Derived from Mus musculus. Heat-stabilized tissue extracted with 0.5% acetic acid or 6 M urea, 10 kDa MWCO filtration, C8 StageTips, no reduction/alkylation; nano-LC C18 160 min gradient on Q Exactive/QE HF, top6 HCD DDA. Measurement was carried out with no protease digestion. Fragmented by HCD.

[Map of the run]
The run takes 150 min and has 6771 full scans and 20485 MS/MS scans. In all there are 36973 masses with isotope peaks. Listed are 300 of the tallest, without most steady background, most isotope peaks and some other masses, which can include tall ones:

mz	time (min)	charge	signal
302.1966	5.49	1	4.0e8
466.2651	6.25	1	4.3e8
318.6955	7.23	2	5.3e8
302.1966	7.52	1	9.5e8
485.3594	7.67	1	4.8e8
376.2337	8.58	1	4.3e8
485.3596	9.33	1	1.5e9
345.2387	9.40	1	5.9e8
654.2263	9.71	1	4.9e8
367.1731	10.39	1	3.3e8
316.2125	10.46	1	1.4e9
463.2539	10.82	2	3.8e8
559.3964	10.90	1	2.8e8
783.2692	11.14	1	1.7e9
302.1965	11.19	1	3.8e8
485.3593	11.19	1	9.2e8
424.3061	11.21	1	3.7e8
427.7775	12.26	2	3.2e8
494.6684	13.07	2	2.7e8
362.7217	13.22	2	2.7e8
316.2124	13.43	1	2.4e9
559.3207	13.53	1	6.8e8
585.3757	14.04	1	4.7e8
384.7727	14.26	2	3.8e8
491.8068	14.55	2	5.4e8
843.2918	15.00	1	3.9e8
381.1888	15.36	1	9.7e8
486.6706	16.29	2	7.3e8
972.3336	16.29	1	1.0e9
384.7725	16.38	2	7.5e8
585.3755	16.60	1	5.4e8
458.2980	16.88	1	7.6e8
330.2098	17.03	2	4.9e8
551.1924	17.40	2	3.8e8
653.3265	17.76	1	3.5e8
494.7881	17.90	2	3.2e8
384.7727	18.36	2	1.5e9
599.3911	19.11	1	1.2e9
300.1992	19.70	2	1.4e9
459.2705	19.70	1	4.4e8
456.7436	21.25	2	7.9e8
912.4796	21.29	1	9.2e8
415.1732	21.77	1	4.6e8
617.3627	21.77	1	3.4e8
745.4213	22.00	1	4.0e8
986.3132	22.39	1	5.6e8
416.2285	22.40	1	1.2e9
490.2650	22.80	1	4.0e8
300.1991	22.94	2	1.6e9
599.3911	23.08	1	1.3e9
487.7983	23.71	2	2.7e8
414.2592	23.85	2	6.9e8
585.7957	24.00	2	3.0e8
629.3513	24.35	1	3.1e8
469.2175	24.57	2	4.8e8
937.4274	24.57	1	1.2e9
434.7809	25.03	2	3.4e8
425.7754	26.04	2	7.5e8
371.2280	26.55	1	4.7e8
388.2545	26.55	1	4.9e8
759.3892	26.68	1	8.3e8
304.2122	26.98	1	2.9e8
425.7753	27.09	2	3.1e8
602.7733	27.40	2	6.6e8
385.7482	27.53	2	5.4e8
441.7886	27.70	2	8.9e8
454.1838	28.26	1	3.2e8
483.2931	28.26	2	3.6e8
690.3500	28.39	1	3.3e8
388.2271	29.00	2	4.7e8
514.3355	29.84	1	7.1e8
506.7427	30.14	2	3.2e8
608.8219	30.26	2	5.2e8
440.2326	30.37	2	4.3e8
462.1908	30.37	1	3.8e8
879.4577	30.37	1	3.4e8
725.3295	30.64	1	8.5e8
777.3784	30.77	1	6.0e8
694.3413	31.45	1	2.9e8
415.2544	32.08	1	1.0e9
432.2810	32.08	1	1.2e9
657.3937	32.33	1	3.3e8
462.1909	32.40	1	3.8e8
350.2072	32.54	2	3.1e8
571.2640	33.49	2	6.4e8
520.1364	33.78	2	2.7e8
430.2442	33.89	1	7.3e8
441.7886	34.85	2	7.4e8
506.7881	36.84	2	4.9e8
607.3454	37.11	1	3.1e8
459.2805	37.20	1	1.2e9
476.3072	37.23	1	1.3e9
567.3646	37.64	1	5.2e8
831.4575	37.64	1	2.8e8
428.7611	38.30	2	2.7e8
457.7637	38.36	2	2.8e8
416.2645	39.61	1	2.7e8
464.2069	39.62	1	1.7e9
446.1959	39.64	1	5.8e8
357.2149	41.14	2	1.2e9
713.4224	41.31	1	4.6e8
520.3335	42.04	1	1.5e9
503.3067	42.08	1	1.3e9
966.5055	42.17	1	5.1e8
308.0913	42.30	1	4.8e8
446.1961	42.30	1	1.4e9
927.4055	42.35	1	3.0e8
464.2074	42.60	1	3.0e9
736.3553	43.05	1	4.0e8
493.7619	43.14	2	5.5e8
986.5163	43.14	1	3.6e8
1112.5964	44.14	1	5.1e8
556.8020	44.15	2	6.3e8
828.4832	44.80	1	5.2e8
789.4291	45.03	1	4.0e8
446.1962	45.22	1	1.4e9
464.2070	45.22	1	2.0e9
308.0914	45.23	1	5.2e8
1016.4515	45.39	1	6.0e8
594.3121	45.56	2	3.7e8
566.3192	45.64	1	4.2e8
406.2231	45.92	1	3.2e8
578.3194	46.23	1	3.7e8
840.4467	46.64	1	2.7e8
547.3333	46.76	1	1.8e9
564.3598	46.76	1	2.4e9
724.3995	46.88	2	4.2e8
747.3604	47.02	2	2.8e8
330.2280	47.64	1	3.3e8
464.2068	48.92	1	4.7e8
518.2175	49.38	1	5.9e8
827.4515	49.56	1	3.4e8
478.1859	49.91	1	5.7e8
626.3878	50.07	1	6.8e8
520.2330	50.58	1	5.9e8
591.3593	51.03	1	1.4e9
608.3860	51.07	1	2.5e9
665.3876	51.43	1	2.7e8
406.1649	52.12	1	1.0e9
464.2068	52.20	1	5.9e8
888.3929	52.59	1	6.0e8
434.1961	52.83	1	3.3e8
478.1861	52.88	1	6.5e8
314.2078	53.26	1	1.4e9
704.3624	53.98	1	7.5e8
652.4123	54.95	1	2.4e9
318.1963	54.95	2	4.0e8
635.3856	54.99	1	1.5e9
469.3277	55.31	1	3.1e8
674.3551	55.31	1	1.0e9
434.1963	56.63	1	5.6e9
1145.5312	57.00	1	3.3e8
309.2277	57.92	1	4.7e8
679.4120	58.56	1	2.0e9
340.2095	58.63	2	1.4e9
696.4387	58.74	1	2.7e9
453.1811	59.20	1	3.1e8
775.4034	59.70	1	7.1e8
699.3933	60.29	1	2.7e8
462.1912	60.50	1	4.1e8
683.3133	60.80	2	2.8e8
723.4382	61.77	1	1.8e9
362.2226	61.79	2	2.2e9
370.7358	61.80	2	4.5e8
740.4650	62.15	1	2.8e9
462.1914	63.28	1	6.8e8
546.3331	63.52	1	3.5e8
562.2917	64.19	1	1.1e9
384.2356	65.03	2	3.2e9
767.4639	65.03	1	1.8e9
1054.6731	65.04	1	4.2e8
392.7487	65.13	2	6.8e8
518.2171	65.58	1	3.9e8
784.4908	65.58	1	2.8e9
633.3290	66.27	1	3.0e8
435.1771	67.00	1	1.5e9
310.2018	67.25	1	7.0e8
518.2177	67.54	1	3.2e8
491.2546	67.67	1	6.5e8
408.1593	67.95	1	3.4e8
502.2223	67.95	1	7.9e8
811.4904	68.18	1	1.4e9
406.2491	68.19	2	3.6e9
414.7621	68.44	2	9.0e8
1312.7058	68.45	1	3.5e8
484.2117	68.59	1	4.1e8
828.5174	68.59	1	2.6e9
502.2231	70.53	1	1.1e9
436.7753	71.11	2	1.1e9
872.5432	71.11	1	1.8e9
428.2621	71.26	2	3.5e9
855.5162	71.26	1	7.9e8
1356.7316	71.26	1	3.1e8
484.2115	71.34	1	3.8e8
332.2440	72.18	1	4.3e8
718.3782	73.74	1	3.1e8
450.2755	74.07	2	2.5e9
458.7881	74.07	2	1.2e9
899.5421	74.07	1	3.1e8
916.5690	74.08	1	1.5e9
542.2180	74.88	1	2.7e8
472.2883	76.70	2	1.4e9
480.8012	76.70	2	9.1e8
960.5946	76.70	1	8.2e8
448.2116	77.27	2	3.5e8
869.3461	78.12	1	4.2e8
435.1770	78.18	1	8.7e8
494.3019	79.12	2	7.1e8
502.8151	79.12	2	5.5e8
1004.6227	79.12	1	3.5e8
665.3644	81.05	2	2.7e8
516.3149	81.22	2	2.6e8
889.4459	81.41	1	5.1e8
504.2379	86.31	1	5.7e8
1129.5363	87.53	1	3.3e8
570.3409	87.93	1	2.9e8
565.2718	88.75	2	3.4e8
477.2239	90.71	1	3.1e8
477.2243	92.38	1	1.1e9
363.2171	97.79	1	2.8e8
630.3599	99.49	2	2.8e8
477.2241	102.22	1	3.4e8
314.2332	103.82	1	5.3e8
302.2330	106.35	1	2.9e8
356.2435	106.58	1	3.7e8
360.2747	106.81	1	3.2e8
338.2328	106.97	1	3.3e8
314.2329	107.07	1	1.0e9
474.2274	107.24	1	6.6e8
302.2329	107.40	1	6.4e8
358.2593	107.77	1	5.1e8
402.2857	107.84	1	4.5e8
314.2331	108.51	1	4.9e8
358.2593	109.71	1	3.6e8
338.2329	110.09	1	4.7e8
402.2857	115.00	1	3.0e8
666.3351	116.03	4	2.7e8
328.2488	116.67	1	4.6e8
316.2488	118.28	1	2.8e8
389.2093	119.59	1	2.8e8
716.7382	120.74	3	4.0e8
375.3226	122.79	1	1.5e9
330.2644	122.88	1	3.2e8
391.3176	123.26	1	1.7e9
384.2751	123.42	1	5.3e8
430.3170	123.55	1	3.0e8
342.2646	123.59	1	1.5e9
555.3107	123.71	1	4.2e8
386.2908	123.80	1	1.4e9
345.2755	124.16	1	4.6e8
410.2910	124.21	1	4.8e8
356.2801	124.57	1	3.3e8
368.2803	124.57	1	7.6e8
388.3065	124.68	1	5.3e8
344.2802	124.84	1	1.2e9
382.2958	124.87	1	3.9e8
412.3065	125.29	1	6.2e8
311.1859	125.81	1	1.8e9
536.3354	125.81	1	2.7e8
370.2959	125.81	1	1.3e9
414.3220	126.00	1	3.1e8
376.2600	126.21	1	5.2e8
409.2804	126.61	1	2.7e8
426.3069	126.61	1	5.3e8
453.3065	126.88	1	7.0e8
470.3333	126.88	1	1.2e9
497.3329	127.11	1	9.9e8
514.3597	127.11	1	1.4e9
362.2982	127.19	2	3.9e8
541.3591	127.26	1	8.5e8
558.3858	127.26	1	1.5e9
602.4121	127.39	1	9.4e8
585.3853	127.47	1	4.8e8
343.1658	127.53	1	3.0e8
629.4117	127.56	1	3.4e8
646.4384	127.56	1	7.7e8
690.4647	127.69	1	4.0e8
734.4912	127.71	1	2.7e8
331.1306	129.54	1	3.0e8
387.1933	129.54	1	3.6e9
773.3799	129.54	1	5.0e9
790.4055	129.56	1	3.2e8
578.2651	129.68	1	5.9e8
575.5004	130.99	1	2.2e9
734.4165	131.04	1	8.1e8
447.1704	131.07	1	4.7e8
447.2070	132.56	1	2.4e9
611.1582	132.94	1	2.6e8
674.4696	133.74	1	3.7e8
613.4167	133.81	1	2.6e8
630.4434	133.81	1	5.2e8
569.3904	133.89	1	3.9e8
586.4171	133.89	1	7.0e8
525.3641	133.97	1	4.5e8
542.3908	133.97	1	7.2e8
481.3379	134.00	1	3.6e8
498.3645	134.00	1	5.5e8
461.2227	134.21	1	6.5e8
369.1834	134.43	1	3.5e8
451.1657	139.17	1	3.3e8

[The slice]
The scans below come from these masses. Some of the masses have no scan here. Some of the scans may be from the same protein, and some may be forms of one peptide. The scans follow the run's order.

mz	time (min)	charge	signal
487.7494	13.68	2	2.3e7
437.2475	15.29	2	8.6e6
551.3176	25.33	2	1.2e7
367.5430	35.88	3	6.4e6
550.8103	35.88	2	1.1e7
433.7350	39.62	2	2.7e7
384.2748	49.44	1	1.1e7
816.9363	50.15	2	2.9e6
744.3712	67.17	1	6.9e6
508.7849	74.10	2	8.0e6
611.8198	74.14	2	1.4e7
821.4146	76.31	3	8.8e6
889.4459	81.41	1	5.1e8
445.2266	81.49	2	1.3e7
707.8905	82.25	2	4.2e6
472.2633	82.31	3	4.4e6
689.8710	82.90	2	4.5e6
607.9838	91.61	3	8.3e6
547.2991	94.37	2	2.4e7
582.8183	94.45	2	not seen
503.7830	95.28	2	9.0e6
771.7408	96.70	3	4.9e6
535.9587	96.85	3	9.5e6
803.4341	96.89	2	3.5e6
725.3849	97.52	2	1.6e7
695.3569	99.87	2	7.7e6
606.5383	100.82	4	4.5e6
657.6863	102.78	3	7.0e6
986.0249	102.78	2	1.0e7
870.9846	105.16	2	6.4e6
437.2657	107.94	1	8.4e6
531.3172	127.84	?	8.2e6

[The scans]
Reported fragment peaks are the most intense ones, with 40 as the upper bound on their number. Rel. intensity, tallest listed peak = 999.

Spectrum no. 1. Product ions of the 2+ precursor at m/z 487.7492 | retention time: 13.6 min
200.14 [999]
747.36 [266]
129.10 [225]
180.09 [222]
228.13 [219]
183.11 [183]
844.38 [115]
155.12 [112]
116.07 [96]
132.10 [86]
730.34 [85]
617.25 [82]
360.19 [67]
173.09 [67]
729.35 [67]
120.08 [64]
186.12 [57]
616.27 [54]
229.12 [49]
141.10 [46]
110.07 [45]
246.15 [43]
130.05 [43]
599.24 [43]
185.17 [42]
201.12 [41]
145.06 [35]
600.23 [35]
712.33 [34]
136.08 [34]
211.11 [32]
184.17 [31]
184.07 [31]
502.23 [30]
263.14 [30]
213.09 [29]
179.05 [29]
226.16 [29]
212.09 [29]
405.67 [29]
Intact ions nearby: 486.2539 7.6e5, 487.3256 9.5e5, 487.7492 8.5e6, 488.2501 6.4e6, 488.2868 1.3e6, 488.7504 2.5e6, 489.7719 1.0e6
Ranking:
1. NLGKDSNNL (confidence 99%)
From: Galectin-1 (Lgals1, P16045)
Interpreted peaks: 132.10 = y_1; 246.15 = y_2; 360.19 = y_3; 747.36 = y_7; 228.13 = b_2; 729.35 = b_7; 229.12 = y_2-NH3; 730.34 = y_7-NH3; 211.11 = b_2-NH3; 712.33 = b_7-NH3; 200.14 = a_2; 186.12 = internal-GK

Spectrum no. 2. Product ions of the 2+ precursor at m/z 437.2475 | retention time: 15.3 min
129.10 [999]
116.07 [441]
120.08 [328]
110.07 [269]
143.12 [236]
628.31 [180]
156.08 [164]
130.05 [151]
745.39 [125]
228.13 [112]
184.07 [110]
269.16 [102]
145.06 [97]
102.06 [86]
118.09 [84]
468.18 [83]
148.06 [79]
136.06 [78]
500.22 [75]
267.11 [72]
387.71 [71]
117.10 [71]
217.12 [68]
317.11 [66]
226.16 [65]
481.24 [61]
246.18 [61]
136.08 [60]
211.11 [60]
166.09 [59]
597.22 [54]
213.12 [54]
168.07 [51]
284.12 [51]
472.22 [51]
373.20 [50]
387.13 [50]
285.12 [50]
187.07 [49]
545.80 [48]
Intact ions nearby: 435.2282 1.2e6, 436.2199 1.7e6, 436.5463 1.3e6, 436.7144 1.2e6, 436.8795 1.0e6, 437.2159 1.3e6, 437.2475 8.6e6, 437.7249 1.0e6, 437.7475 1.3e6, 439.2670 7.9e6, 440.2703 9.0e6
Ranking:
1. KPGECLKV (confidence 90%)
From: Galectin-1 (Lgals1, P16045)
Interpreted peaks: 118.09 = y_1; 246.18 = y_2; 745.39 = y_7; 373.20 = y_7(2+); 226.16 = b_2; 628.31 = b_6; 102.06 = immonium E

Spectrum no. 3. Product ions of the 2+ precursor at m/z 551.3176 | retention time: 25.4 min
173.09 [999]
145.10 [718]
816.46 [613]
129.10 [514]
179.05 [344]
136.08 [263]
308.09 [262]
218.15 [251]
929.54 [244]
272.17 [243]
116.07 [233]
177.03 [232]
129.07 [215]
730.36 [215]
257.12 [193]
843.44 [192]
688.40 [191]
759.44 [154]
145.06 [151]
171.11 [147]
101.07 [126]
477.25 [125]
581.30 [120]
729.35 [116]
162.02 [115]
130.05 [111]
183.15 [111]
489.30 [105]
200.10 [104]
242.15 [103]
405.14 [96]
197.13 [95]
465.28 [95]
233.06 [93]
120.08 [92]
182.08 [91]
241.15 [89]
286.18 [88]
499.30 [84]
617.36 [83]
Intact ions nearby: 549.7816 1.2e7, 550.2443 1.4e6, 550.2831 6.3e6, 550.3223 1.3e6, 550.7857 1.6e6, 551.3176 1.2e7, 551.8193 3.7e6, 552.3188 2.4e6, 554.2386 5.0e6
Ranking:
1. TALGAAQATVKA (confidence 99%)
From: Prefoldin subunit 5 (Pfdn5, Q9WU28)
Interpreted peaks: 218.15 = y_2; 489.30 = y_5; 617.36 = y_6; 688.40 = y_7; 759.44 = y_8; 816.46 = y_9; 929.54 = y_10; 465.28 = y_10(2+); 173.09 = b_2; 286.18 = b_3; 145.10 = a_2; 129.07 = internal-GA; 171.11 = internal-LG; 200.10 = internal-AQ; 242.15 = internal-ALG; 101.07 = immonium Q

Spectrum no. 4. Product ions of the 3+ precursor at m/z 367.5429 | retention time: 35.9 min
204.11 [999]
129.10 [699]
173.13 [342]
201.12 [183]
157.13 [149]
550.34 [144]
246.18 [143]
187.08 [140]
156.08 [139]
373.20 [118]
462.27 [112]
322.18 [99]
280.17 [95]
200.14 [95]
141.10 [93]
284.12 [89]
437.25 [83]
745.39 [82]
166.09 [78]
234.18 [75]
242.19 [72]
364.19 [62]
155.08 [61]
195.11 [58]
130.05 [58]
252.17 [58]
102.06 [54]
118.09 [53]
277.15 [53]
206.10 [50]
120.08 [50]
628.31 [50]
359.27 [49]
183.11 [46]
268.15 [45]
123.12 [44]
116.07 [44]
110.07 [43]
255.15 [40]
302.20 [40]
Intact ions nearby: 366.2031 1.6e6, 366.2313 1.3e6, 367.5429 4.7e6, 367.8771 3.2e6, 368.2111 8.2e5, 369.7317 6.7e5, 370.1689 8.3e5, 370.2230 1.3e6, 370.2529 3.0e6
Compared with scan 2, the neutral mass is about 227.13 Da heavier. Shared peaks include that scan's y_1, y_2, y_7 and y_7(2+).
Ranking:
1. NLKPGECLKV (confidence 99%)
From: Galectin-1 (Lgals1, P16045)
Interpreted peaks: 118.09 = y_1; 246.18 = y_2; 359.27 = y_3; 462.27 = y_4; 745.39 = y_7; 373.20 = y_7(2+); 437.25 = y_8(2+); 364.19 = y_7-H2O(2+); 200.14 = a_2; 102.06 = immonium E

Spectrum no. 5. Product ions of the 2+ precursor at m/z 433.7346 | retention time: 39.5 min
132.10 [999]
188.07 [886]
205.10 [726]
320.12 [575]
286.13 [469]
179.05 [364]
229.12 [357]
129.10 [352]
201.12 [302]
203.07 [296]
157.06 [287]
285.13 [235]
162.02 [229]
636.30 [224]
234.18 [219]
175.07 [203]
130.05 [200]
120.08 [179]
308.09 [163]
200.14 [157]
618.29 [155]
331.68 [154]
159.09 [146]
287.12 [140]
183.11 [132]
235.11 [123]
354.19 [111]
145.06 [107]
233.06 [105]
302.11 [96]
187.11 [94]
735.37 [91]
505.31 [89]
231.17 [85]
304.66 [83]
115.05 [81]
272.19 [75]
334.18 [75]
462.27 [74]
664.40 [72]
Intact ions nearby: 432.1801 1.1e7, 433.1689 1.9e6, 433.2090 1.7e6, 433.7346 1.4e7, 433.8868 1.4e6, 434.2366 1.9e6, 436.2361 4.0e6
Ranking:
1. SDAKSFVL (confidence 60%)
From: Galectin-1 (Lgals1, P16045), if the peptide is right
Interpreted peaks: 132.10 = y_1; 231.17 = y_2; 664.40 = y_6; 203.07 = b_2; 636.30 = b_6; 735.37 = b_7; 618.29 = b_6-H2O; 175.07 = a_2; 334.18 = internal-SFV; 462.27 = internal-KSFV; 120.08 = immonium F

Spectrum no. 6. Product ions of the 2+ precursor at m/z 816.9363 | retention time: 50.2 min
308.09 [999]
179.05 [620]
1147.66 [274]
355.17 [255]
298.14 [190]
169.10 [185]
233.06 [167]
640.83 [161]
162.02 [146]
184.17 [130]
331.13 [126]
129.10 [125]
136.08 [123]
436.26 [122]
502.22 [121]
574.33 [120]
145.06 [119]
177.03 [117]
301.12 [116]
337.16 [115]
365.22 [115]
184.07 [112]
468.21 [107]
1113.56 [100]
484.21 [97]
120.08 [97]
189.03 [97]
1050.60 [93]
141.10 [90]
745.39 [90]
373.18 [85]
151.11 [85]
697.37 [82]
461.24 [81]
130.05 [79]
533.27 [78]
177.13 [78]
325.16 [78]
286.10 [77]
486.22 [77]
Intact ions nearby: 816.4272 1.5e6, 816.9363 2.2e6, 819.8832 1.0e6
Ranking:
1. PAETSPPPVAPKPMTL (confidence 90%)
From: Cordon-bleu protein-like 1 (Cobll1, Q3UMF0)
Interpreted peaks: 461.24 = y_4; 1050.60 = y_10; 1147.66 = y_11; 574.33 = y_11(2+); 169.10 = b_2; 298.14 = b_3; 486.22 = b_5; 468.21 = b_5-H2O; 141.10 = a_2

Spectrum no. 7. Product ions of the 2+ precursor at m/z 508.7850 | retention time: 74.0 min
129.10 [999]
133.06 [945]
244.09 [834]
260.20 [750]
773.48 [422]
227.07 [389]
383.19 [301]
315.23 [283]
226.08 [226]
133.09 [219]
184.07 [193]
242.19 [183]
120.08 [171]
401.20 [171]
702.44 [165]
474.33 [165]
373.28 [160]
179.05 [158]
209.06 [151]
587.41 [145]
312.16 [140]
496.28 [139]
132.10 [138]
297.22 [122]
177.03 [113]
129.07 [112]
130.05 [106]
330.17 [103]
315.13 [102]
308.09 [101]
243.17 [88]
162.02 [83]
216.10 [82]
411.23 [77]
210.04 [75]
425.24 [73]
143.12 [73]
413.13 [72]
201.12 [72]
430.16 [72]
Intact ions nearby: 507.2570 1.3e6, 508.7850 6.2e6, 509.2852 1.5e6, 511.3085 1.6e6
Ranking:
1. DQADLTIKL (confidence 99%)
From: Galectin-1 (Lgals1, P16045)
Interpreted peaks: 132.10 = y_1; 260.20 = y_2; 373.28 = y_3; 474.33 = y_4; 587.41 = y_5; 702.44 = y_6; 773.48 = y_7; 244.09 = b_2; 315.13 = b_3; 430.16 = b_4; 242.19 = y_2-H2O; 243.17 = y_2-NH3; 226.08 = b_2-H2O; 227.07 = b_2-NH3; 413.13 = b_4-NH3; 216.10 = a_2; 312.16 = internal-DLT-H2O; 330.17 = internal-DLT; 401.20 = internal-ADLT

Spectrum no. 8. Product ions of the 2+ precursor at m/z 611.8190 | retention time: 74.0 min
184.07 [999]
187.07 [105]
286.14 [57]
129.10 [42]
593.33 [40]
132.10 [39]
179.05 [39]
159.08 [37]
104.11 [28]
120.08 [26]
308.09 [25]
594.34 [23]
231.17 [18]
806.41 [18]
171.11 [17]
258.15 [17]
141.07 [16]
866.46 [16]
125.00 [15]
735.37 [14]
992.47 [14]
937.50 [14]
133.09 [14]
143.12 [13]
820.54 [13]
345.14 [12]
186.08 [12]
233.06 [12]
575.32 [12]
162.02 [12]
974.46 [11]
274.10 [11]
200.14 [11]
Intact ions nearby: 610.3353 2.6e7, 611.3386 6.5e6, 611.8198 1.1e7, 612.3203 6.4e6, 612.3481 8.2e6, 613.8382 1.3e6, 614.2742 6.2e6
Ranking:
1. GEVASDAKSFVL (confidence 90%)
From: Galectin-1 (Lgals1, P16045)
Interpreted peaks: 132.10 = y_1; 231.17 = y_2; 866.46 = y_8; 937.50 = y_9; 187.07 = b_2; 286.14 = b_3; 992.47 = b_10; 974.46 = b_10-H2O; 159.08 = a_2; 258.15 = a_3; 274.10 = internal-ASD; 345.14 = internal-ASDA; 120.08 = immonium F

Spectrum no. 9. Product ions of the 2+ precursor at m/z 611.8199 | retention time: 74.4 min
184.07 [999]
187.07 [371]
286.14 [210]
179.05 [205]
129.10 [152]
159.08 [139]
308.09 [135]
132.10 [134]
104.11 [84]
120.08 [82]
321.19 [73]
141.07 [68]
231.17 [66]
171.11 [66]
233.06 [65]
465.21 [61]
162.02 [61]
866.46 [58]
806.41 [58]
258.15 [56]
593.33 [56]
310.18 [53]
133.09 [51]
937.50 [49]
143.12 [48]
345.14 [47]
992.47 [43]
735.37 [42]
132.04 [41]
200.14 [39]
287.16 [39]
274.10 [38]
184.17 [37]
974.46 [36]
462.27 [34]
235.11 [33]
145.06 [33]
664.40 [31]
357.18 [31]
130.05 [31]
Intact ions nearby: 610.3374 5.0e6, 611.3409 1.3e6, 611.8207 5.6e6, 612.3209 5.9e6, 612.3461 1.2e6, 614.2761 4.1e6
The same precursor as scan 8 and at about the same time. The peaks in common include that scan's b_2, b_3, b_10, y_1, y_2, y_8 and y_9.
Ranking:
1. GEVASDAKSFVL (confidence 99%)
From: Galectin-1 (Lgals1, P16045)
Interpreted peaks: 132.10 = y_1; 231.17 = y_2; 664.40 = y_6; 866.46 = y_8; 937.50 = y_9; 187.07 = b_2; 286.14 = b_3; 357.18 = b_4; 992.47 = b_10; 974.46 = b_10-H2O; 159.08 = a_2; 258.15 = a_3; 274.10 = internal-ASD; 345.14 = internal-ASDA; 462.27 = internal-KSFV; 120.08 = immonium F

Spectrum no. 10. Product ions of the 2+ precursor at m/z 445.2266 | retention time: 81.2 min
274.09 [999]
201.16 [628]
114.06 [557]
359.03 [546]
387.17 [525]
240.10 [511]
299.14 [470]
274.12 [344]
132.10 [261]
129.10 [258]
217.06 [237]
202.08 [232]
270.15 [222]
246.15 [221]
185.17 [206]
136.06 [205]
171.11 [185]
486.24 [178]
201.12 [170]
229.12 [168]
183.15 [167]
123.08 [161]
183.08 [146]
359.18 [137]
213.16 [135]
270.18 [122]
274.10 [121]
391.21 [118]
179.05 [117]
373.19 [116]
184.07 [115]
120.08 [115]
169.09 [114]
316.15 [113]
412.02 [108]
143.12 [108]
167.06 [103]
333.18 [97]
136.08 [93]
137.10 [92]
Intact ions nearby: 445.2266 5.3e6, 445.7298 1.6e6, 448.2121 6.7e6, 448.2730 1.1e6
Ranking:
1. [+42.0106]-ACGLVASNL (confidence 99%)
From: Galectin-1 (Lgals1, P16045)
Interpreted peaks: 132.10 = y_1; 246.15 = y_2; 333.18 = y_3; 114.06 = b_1; 217.06 = b_2; 274.09 = b_3; 387.17 = b_4; 486.24 = b_5; 229.12 = y_2-NH3; 316.15 = y_3-NH3; 359.18 = a_4; 270.18 = internal-GLV; 274.12 = internal-CGL; 373.19 = internal-CGLV

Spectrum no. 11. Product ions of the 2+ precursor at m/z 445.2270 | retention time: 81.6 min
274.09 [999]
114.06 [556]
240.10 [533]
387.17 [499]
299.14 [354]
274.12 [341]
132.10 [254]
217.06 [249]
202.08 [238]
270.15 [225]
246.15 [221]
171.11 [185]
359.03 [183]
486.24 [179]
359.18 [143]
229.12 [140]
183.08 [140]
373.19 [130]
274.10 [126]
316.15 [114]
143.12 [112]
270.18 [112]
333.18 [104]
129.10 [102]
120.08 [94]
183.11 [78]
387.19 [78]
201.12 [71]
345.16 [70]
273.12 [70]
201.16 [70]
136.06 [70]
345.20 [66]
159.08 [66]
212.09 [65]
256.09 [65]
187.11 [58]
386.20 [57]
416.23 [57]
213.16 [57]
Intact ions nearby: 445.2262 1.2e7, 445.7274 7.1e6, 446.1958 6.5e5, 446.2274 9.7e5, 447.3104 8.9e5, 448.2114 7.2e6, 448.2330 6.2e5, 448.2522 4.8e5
Same precursor as scan 10 and at about the same time. Shared peaks include scan 10's b_1, b_2, b_3, b_4, b_5, y_1, y_2 and y_3.
Ranking:
1. [+42.0106]-ACGLVASNL (confidence 99%)
From: Galectin-1 (Lgals1, P16045)
Interpreted peaks: 132.10 = y_1; 246.15 = y_2; 333.18 = y_3; 114.06 = b_1; 217.06 = b_2; 274.09 = b_3; 387.17 = b_4; 486.24 = b_5; 229.12 = y_2-NH3; 316.15 = y_3-NH3; 386.20 = y_4-H2O; 387.19 = y_4-NH3; 359.18 = a_4; 143.12 = internal-GL-CO; 159.08 = internal-AS; 171.11 = internal-GL; 202.08 = internal-SN; 213.16 = internal-LV; 270.18 = internal-GLV; 273.12 = internal-ASN; 274.12 = internal-CGL; 373.19 = internal-CGLV

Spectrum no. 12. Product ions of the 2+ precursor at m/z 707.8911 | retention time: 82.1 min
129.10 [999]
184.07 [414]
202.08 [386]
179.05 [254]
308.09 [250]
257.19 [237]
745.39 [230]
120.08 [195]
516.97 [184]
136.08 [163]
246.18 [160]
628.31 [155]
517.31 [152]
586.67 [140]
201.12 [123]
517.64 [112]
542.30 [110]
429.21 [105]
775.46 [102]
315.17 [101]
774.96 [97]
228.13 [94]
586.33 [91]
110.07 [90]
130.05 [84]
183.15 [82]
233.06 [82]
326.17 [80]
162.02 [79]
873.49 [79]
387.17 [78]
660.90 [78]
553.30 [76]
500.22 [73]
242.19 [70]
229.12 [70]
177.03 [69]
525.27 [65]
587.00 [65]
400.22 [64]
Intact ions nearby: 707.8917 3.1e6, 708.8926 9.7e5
Ranking:
1. SNLNLKPGECLKV (confidence 99%)
From: Galectin-1 (Lgals1, P16045)
Interpreted peaks: 246.18 = y_2; 745.39 = y_7; 873.49 = y_8; 202.08 = b_2; 315.17 = b_3; 429.21 = b_4; 542.30 = b_5; 184.07 = b_2-H2O; 525.27 = b_5-NH3; 500.22 = internal-PGECL; 628.31 = internal-PGECLK

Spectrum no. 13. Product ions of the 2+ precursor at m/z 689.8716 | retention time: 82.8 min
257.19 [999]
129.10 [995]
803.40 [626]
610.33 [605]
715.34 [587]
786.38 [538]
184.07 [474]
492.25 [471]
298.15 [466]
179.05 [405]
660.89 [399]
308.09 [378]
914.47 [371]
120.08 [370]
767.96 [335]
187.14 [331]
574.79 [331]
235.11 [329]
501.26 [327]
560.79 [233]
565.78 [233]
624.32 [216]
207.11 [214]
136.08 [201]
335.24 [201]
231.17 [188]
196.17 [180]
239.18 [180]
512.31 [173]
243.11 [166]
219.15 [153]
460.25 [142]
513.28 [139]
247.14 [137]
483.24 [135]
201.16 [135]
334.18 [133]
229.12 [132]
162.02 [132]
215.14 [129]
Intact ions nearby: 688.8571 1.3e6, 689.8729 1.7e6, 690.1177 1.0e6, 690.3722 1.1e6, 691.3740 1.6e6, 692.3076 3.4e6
Ranking:
1. RGEVASDAKSFVL (confidence 99%)
From: Galectin-1 (Lgals1, P16045)
Interpreted peaks: 231.17 = y_2; 513.28 = b_5; 715.34 = b_7; 786.38 = b_8; 914.47 = b_9; 501.26 = b_10(2+); 574.79 = b_11(2+); 624.32 = b_12(2+); 460.25 = y_9-H2O(2+); 492.25 = b_10-H2O(2+); 565.78 = b_11-H2O(2+); 334.18 = internal-SFV; 120.08 = immonium F

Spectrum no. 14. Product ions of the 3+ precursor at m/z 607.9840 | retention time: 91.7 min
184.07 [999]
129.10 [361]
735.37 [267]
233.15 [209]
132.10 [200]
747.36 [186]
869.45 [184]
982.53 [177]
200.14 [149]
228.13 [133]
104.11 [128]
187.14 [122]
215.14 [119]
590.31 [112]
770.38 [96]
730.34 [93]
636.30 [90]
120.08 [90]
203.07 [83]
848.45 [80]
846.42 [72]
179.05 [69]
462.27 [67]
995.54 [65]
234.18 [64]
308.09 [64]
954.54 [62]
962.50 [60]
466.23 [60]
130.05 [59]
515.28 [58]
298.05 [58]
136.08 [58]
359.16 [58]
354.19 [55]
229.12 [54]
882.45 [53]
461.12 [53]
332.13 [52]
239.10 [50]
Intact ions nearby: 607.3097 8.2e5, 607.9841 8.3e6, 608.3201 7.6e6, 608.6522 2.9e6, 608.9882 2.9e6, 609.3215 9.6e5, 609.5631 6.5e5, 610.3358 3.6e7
Ranking:
1. SDAKSFVLNLGKDSNNL (confidence 90%)
From: Galectin-1 (Lgals1, P16045)
Interpreted peaks: 132.10 = y_1; 747.36 = y_7; 203.07 = b_2; 636.30 = b_6; 735.37 = b_7; 848.45 = b_8; 962.50 = b_9; 228.13 = y_2-H2O; 229.12 = y_2-NH3; 730.34 = y_7-NH3; 462.27 = internal-KSFV; 120.08 = immonium F

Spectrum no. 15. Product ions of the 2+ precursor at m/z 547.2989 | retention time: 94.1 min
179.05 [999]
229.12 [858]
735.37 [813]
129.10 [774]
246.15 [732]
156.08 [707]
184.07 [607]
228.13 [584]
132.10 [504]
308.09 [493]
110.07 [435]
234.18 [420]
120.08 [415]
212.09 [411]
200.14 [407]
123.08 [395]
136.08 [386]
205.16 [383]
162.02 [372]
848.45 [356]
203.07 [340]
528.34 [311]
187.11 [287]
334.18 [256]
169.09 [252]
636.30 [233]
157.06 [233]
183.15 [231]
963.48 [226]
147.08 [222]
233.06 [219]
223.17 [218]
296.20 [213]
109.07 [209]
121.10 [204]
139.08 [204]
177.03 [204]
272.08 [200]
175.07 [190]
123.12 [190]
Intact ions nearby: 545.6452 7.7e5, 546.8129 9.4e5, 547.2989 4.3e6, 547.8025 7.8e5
Against scan 14, the neutral mass is about 728.35 Da lighter. The peaks in common include scan 14's b_2, b_6, b_7, b_8 and y_1.
Ranking:
1. SDAKSFVLNL (confidence 99%)
From: Galectin-1 (Lgals1, P16045)
Interpreted peaks: 132.10 = y_1; 246.15 = y_2; 203.07 = b_2; 636.30 = b_6; 735.37 = b_7; 848.45 = b_8; 228.13 = y_2-H2O; 229.12 = y_2-NH3; 175.07 = a_2; 334.18 = internal-SFV; 120.08 = immonium F

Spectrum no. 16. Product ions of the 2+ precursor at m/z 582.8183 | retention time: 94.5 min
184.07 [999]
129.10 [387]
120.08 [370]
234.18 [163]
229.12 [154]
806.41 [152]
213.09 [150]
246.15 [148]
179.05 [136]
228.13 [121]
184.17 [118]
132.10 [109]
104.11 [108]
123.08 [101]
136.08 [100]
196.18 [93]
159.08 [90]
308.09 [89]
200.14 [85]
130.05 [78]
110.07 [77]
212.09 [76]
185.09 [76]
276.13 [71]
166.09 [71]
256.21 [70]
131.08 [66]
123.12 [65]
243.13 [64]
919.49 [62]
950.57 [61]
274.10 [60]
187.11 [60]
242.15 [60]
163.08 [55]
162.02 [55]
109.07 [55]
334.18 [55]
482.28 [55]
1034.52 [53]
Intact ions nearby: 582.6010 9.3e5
Against scan 15, this peptide measures about 71.04 Da heavier. The peaks in common include scan 15's y_1 and y_2. Moved by the same mass: that scan's b_2 to 274.10 (b_3 here), b_7 to 806.41 (b_8 here), b_8 to 919.49 (b_9 here).
Ranking:
1. ASDAKSFVLNL (confidence 99%)
From: Galectin-1 (Lgals1, P16045)
Interpreted peaks: 132.10 = y_1; 246.15 = y_2; 159.08 = b_2; 274.10 = b_3; 806.41 = b_8; 919.49 = b_9; 228.13 = y_2-H2O; 229.12 = y_2-NH3; 131.08 = a_2; 334.18 = internal-SFV; 120.08 = immonium F

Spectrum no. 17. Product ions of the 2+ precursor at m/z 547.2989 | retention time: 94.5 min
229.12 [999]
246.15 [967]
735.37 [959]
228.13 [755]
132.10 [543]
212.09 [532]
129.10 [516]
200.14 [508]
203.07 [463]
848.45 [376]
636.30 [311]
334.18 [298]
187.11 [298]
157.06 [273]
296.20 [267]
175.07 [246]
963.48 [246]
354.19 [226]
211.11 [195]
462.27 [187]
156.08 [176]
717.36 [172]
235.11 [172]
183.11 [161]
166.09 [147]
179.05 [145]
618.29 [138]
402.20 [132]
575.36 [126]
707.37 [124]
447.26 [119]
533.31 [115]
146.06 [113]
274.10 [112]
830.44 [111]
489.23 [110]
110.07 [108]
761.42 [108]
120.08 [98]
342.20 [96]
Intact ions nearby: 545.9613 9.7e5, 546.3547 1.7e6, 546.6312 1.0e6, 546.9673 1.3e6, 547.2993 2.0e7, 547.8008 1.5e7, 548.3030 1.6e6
The same precursor as scan 15 and at about the same time. The peaks in common include scan 15's b_2, b_6, b_7, b_8, y_1 and y_2.
Ranking:
1. SDAKSFVLNL (confidence 99%)
From: Galectin-1 (Lgals1, P16045)
Interpreted peaks: 132.10 = y_1; 246.15 = y_2; 203.07 = b_2; 274.10 = b_3; 402.20 = b_4; 489.23 = b_5; 636.30 = b_6; 735.37 = b_7; 848.45 = b_8; 228.13 = y_2-H2O; 229.12 = y_2-NH3; 342.20 = y_3-NH3; 618.29 = b_6-H2O; 717.36 = b_7-H2O; 830.44 = b_8-H2O; 175.07 = a_2; 707.37 = a_7; 200.14 = internal-AK; 235.11 = internal-SF; 334.18 = internal-SFV; 447.26 = internal-SFVL; 462.27 = internal-KSFV; 120.08 = immonium F

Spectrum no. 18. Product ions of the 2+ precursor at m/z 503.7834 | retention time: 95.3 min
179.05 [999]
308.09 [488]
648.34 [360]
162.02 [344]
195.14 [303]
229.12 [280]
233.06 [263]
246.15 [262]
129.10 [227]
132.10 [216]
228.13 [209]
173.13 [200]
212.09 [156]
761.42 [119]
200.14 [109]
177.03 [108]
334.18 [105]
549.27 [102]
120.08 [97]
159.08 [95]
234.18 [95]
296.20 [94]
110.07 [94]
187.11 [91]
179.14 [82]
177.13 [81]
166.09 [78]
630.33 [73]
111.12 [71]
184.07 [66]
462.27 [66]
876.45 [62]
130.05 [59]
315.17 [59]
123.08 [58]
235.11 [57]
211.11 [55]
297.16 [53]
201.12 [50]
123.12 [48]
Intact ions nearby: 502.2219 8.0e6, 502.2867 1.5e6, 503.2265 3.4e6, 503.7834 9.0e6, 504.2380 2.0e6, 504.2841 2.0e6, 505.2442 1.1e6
Compared with scan 15, the neutral mass is about 87.03 Da lighter. The peaks in common include that scan's y_1 and y_2. Shifted by that mass: scan 15's b_6 to 549.27 (b_5 here), b_7 to 648.34 (b_6 here), b_8 to 761.42 (b_7 here).
Ranking:
1. DAKSFVLNL (confidence 95%)
From: Galectin-1 (Lgals1, P16045)
Interpreted peaks: 132.10 = y_1; 246.15 = y_2; 315.17 = b_3; 549.27 = b_5; 648.34 = b_6; 761.42 = b_7; 228.13 = y_2-H2O; 229.12 = y_2-NH3; 297.16 = b_3-H2O; 630.33 = b_6-H2O; 159.08 = a_2; 334.18 = internal-SFV; 462.27 = internal-KSFV; 120.08 = immonium F

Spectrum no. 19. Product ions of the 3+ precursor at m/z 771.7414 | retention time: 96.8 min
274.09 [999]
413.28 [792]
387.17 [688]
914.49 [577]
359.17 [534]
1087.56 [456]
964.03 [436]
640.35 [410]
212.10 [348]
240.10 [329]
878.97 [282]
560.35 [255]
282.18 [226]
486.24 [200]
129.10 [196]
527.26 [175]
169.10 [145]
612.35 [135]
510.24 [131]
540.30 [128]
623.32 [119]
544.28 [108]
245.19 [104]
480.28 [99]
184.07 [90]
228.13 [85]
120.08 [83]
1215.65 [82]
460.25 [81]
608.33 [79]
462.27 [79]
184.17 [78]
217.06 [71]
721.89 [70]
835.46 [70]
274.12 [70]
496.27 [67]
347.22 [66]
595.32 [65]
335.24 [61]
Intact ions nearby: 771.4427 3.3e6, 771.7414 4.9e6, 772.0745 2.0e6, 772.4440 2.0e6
Compared with scan 11, this peptide measures about 1423.76 Da heavier. The peaks in common include scan 11's b_2, b_3, b_4 and b_5.
Ranking:
1. [+42.0106]-ACGLVASNLNLKPGECLKVRGE (confidence 90%)
From: Galectin-1 (Lgals1, P16045)
Interpreted peaks: 460.25 = y_4; 1087.56 = y_10; 544.28 = y_10(2+); 1215.65 = y_11; 608.33 = y_11(2+); 721.89 = y_13(2+); 835.46 = y_15(2+); 878.97 = y_16(2+); 914.49 = y_17(2+); 964.03 = y_18(2+); 217.06 = b_2; 274.09 = b_3; 387.17 = b_4; 486.24 = b_5; 359.17 = a_4; 228.13 = internal-NL; 274.12 = internal-CGL

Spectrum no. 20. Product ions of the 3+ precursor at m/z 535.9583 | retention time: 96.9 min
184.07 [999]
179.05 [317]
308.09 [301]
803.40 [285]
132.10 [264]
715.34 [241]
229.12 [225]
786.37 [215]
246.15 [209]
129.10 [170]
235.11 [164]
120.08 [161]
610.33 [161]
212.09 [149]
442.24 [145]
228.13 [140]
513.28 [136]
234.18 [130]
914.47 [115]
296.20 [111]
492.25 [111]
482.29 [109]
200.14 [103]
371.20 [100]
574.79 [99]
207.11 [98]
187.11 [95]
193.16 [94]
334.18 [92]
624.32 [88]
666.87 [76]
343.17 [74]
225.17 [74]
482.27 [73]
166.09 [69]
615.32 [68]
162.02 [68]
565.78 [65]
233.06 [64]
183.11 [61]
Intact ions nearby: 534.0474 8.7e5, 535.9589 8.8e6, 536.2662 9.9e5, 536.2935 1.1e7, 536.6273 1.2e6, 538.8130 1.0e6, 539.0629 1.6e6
Against scan 13, the neutral mass is about 227.12 Da heavier. Shared peaks include that scan's b_5, b_7, b_8, b_9, b_11(2+) and b_12(2+).
Ranking:
1. RGEVASDAKSFVLNL (confidence 99%)
From: Galectin-1 (Lgals1, P16045)
Interpreted peaks: 132.10 = y_1; 246.15 = y_2; 343.17 = b_3; 442.24 = b_4; 513.28 = b_5; 715.34 = b_7; 786.37 = b_8; 914.47 = b_9; 574.79 = b_11(2+); 624.32 = b_12(2+); 228.13 = y_2-H2O; 229.12 = y_2-NH3; 492.25 = b_10-H2O(2+); 565.78 = b_11-H2O(2+); 615.32 = b_12-H2O(2+); 334.18 = internal-SFV; 120.08 = immonium F

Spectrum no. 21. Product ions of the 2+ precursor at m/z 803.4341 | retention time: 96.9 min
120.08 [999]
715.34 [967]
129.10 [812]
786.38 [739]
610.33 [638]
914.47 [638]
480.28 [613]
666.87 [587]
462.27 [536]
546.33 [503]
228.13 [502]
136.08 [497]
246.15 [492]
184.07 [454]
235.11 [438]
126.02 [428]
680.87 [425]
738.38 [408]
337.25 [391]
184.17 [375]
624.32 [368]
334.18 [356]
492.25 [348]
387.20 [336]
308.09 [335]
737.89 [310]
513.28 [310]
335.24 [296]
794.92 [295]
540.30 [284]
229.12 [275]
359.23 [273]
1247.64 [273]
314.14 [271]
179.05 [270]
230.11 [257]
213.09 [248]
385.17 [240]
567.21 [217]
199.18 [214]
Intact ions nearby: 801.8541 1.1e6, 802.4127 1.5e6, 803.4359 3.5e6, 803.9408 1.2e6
Same neutral mass as scan 20, in a different charge state and at about the same time. The peaks in common include scan 20's b_5, b_7, b_8, b_9, b_12(2+) and y_2.
Ranking:
1. RGEVASDAKSFVLNL (confidence 99%)
From: Galectin-1 (Lgals1, P16045)
Interpreted peaks: 246.15 = y_2; 359.23 = y_3; 513.28 = b_5; 715.34 = b_7; 786.38 = b_8; 914.47 = b_9; 1247.64 = b_12; 624.32 = b_12(2+); 680.87 = b_13(2+); 737.89 = b_14(2+); 228.13 = y_2-H2O; 229.12 = y_2-NH3; 492.25 = b_10-H2O(2+); 794.92 = precursor-NH3(2+); 235.11 = internal-SF; 334.18 = internal-SFV; 462.27 = internal-KSFV; 120.08 = immonium F; 738.38 = b_14(2+)+i

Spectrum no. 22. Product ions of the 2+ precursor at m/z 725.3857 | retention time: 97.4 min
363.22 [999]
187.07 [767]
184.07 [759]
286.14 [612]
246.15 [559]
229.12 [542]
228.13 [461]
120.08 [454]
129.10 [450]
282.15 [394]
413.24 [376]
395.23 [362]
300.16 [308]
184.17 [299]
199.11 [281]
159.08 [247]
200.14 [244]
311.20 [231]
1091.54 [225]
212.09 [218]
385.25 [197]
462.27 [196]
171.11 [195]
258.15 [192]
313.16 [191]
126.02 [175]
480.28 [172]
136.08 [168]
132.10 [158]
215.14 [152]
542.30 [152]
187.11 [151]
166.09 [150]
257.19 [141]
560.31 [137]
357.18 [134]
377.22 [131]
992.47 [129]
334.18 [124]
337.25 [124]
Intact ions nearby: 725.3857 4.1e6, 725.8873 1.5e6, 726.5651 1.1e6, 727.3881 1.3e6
Compared with scan 20, this peptide measures about 156.10 Da lighter. The peaks in common include scan 20's y_1 and y_2. Shifted by that mass: that scan's b_3 to 187.07 (b_2 here), b_4 to 286.14 (b_3 here), b_5 to 357.18 (b_4 here).
Ranking:
1. GEVASDAKSFVLNL (confidence 99%)
From: Galectin-1 (Lgals1, P16045)
Interpreted peaks: 132.10 = y_1; 246.15 = y_2; 187.07 = b_2; 286.14 = b_3; 357.18 = b_4; 992.47 = b_10; 1091.54 = b_11; 228.13 = y_2-H2O; 229.12 = y_2-NH3; 159.08 = a_2; 258.15 = a_3; 282.15 = internal-EVA-H2O; 300.16 = internal-EVA; 334.18 = internal-SFV; 462.27 = internal-KSFV; 120.08 = immonium F

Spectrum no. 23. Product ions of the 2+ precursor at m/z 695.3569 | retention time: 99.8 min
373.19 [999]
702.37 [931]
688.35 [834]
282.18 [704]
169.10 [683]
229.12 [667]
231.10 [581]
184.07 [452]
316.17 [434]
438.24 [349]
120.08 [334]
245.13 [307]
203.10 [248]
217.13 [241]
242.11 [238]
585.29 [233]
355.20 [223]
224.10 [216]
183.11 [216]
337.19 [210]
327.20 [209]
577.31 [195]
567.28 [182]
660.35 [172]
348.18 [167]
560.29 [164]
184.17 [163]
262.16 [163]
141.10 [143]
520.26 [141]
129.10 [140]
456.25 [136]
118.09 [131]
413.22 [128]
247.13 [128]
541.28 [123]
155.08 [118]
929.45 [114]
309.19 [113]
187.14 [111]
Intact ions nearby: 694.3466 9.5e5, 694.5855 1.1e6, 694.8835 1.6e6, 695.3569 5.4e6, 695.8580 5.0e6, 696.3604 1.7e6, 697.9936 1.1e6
Ranking:
1. PAFPFQPGSITEV (confidence 99%)
From: Galectin-1 (Lgals1, P16045)
Interpreted peaks: 118.09 = y_1; 247.13 = y_2; 348.18 = y_3; 702.37 = y_7; 169.10 = b_2; 316.17 = b_3; 413.22 = b_4; 560.29 = b_5; 688.35 = b_6; 929.45 = b_9; 229.12 = y_2-H2O; 141.10 = a_2; 660.35 = a_6; 155.08 = internal-PG; 203.10 = internal-TE-CO; 217.13 = internal-FP-CO; 224.10 = internal-PGS-H2O; 231.10 = internal-TE; 242.11 = internal-PGS; 245.13 = internal-FP; 355.20 = internal-PGSI; 373.19 = internal-PFQ; 456.25 = internal-PGSIT; 520.26 = internal-FPFQ; 585.29 = internal-PGSITE; 120.08 = immonium F

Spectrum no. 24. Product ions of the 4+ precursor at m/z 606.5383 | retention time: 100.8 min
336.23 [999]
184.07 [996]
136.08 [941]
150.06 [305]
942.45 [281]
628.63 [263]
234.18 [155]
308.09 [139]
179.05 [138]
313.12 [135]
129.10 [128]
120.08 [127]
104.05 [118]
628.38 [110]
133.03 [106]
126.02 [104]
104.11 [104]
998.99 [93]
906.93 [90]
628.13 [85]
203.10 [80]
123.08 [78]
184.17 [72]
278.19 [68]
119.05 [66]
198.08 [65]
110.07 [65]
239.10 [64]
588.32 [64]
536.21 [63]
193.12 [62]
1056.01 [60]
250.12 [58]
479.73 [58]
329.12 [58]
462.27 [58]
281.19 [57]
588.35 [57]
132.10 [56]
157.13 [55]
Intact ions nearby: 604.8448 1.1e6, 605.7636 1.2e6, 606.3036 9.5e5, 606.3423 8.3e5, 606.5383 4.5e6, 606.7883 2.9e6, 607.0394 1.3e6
Ranking:
1. PDGHEFKFPNRLNMEAINYM (confidence 90%)
From: Galectin-1 (Lgals1, P16045)
Interpreted peaks: 150.06 = y_1; 313.12 = y_2; 536.21 = b_5; 479.73 = b_8(2+); 906.93 = b_15(2+); 942.45 = b_16(2+); 628.63 = b_16(3+); 998.99 = b_17(2+); 1056.01 = b_18(2+); 104.05 = immonium M; 110.07 = immonium H; 120.08 = immonium F; 136.08 = immonium Y

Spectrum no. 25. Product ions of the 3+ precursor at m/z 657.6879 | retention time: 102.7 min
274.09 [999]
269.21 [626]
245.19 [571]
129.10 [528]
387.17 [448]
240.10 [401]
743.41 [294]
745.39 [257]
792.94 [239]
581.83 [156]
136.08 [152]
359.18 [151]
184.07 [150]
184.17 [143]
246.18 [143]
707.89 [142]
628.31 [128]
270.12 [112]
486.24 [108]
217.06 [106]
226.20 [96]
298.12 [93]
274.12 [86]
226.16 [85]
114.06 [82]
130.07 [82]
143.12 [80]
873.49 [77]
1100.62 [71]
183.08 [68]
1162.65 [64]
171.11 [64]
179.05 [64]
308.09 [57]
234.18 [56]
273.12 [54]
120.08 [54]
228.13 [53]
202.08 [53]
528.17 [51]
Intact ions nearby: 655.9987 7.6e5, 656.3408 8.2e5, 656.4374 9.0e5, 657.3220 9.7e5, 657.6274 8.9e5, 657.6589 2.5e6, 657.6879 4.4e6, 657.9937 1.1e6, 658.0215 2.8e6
Compared with scan 19, the neutral mass is about 342.16 Da lighter. Recurring here: scan 19's b_2, b_3, b_4 and b_5. Moved by the same mass, divided by the ion's charge: scan 19's y_10 to 745.39 (y_7 here), y_11 to 873.49 (y_8 here), y_16(2+) to 707.89 (y_13(2+) here), y_17(2+) to 743.41 (y_14(2+) here), y_18(2+) to 792.94 (y_15(2+) here).
Ranking:
1. [+42.0106]-ACGLVASNLNLKPGECLKV (confidence 99%)
From: Galectin-1 (Lgals1, P16045)
Interpreted peaks: 246.18 = y_2; 745.39 = y_7; 873.49 = y_8; 1100.62 = y_10; 707.89 = y_13(2+); 743.41 = y_14(2+); 792.94 = y_15(2+); 114.06 = b_1; 217.06 = b_2; 274.09 = b_3; 387.17 = b_4; 486.24 = b_5; 359.18 = a_4; 143.12 = internal-GL-CO; 171.11 = internal-GL; 184.07 = internal-SN-H2O; 202.08 = internal-SN; 226.16 = internal-KP; 228.13 = internal-NL; 273.12 = internal-ASN; 274.12 = internal-CGL; 628.31 = internal-PGECLK

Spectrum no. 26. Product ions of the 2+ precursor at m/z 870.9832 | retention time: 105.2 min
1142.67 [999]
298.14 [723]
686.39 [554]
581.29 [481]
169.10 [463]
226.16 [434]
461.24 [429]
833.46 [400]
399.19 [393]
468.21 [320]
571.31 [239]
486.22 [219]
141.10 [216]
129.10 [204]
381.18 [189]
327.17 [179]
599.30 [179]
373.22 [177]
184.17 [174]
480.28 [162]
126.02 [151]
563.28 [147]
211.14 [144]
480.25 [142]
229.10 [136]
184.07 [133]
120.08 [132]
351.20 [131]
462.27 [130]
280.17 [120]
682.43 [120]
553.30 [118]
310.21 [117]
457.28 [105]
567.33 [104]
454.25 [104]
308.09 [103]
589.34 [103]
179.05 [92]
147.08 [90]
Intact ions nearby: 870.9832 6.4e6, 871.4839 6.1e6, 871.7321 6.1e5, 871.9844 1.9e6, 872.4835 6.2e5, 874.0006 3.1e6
Ranking:
1. PAETSLPLVFPKPMTL (confidence 99%)
From: Cordon-bleu protein-like 1 (Cobll1, Q3UMF0)
Interpreted peaks: 461.24 = y_4; 589.34 = y_5; 686.39 = y_6; 833.46 = y_7; 1142.67 = y_10; 169.10 = b_2; 298.14 = b_3; 399.19 = b_4; 486.22 = b_5; 599.30 = b_6; 381.18 = b_4-H2O; 468.21 = b_5-H2O; 581.29 = b_6-H2O; 141.10 = a_2; 571.31 = a_6; 211.14 = internal-LP; 226.16 = internal-PK; 229.10 = internal-PM; 310.21 = internal-PLV; 373.22 = internal-FPK; 454.25 = internal-PKPM; 457.28 = internal-PLVF; 682.43 = internal-PLVFPK; 120.08 = immonium F

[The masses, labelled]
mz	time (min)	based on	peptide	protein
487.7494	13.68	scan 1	NLGKDSNNL	Lgals1
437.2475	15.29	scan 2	KPGECLKV	Lgals1
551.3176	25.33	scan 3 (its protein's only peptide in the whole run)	TALGAAQATVKA	Pfdn5 (rests on one peptide)
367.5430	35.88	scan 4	NLKPGECLKV	Lgals1
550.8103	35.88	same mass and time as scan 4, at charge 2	NLKPGECLKV	Lgals1
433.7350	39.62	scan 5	SDAKSFVL (uncertain)	Lgals1, if the peptide is right
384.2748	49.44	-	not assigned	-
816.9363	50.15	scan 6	PAETSPPPVAPKPMTL	Cobll1
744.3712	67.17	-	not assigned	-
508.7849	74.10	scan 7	DQADLTIKL	Lgals1
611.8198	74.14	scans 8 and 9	GEVASDAKSFVL	Lgals1
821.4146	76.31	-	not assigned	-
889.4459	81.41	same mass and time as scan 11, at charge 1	[+42.0106]-ACGLVASNL	Lgals1
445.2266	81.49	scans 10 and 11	[+42.0106]-ACGLVASNL	Lgals1
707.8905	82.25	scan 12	SNLNLKPGECLKV	Lgals1
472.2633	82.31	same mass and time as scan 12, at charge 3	SNLNLKPGECLKV	Lgals1
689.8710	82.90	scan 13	RGEVASDAKSFVL	Lgals1
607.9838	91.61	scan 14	SDAKSFVLNLGKDSNNL	Lgals1
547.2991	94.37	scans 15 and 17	SDAKSFVLNL	Lgals1
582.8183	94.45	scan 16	ASDAKSFVLNL	Lgals1
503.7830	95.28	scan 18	DAKSFVLNL	Lgals1
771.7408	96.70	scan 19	[+42.0106]-ACGLVASNLNLKPGECLKVRGE	Lgals1
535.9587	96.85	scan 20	RGEVASDAKSFVLNL	Lgals1
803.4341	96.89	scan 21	RGEVASDAKSFVLNL	Lgals1
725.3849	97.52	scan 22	GEVASDAKSFVLNL	Lgals1
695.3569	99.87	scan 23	PAFPFQPGSITEV	Lgals1
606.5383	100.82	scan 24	PDGHEFKFPNRLNMEAINYM	Lgals1
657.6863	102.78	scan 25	[+42.0106]-ACGLVASNLNLKPGECLKV	Lgals1
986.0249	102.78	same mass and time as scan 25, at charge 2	[+42.0106]-ACGLVASNLNLKPGECLKV	Lgals1
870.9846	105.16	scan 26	PAETSLPLVFPKPMTL	Cobll1
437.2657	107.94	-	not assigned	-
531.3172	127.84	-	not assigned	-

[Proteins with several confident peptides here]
- Scans 1, 2, 4, 7, 8, 9, 10, 11, 12, 13, 14, 15, 16, 17, 18, 19, 20, 21, 22, 23, 24 and 25: 18 peptides of Galectin-1 (Lgals1, P16045). These scans cover residues 2-42, 76-88 and 93-121 of its 135 residues. Scan 5 may belong here too.
- Scans 6 and 26: 2 peptides of Cordon-bleu protein-like 1 (Cobll1, Q3UMF0). These scans cover residues 1024-1039 and 1072-1087 of its 1273 residues.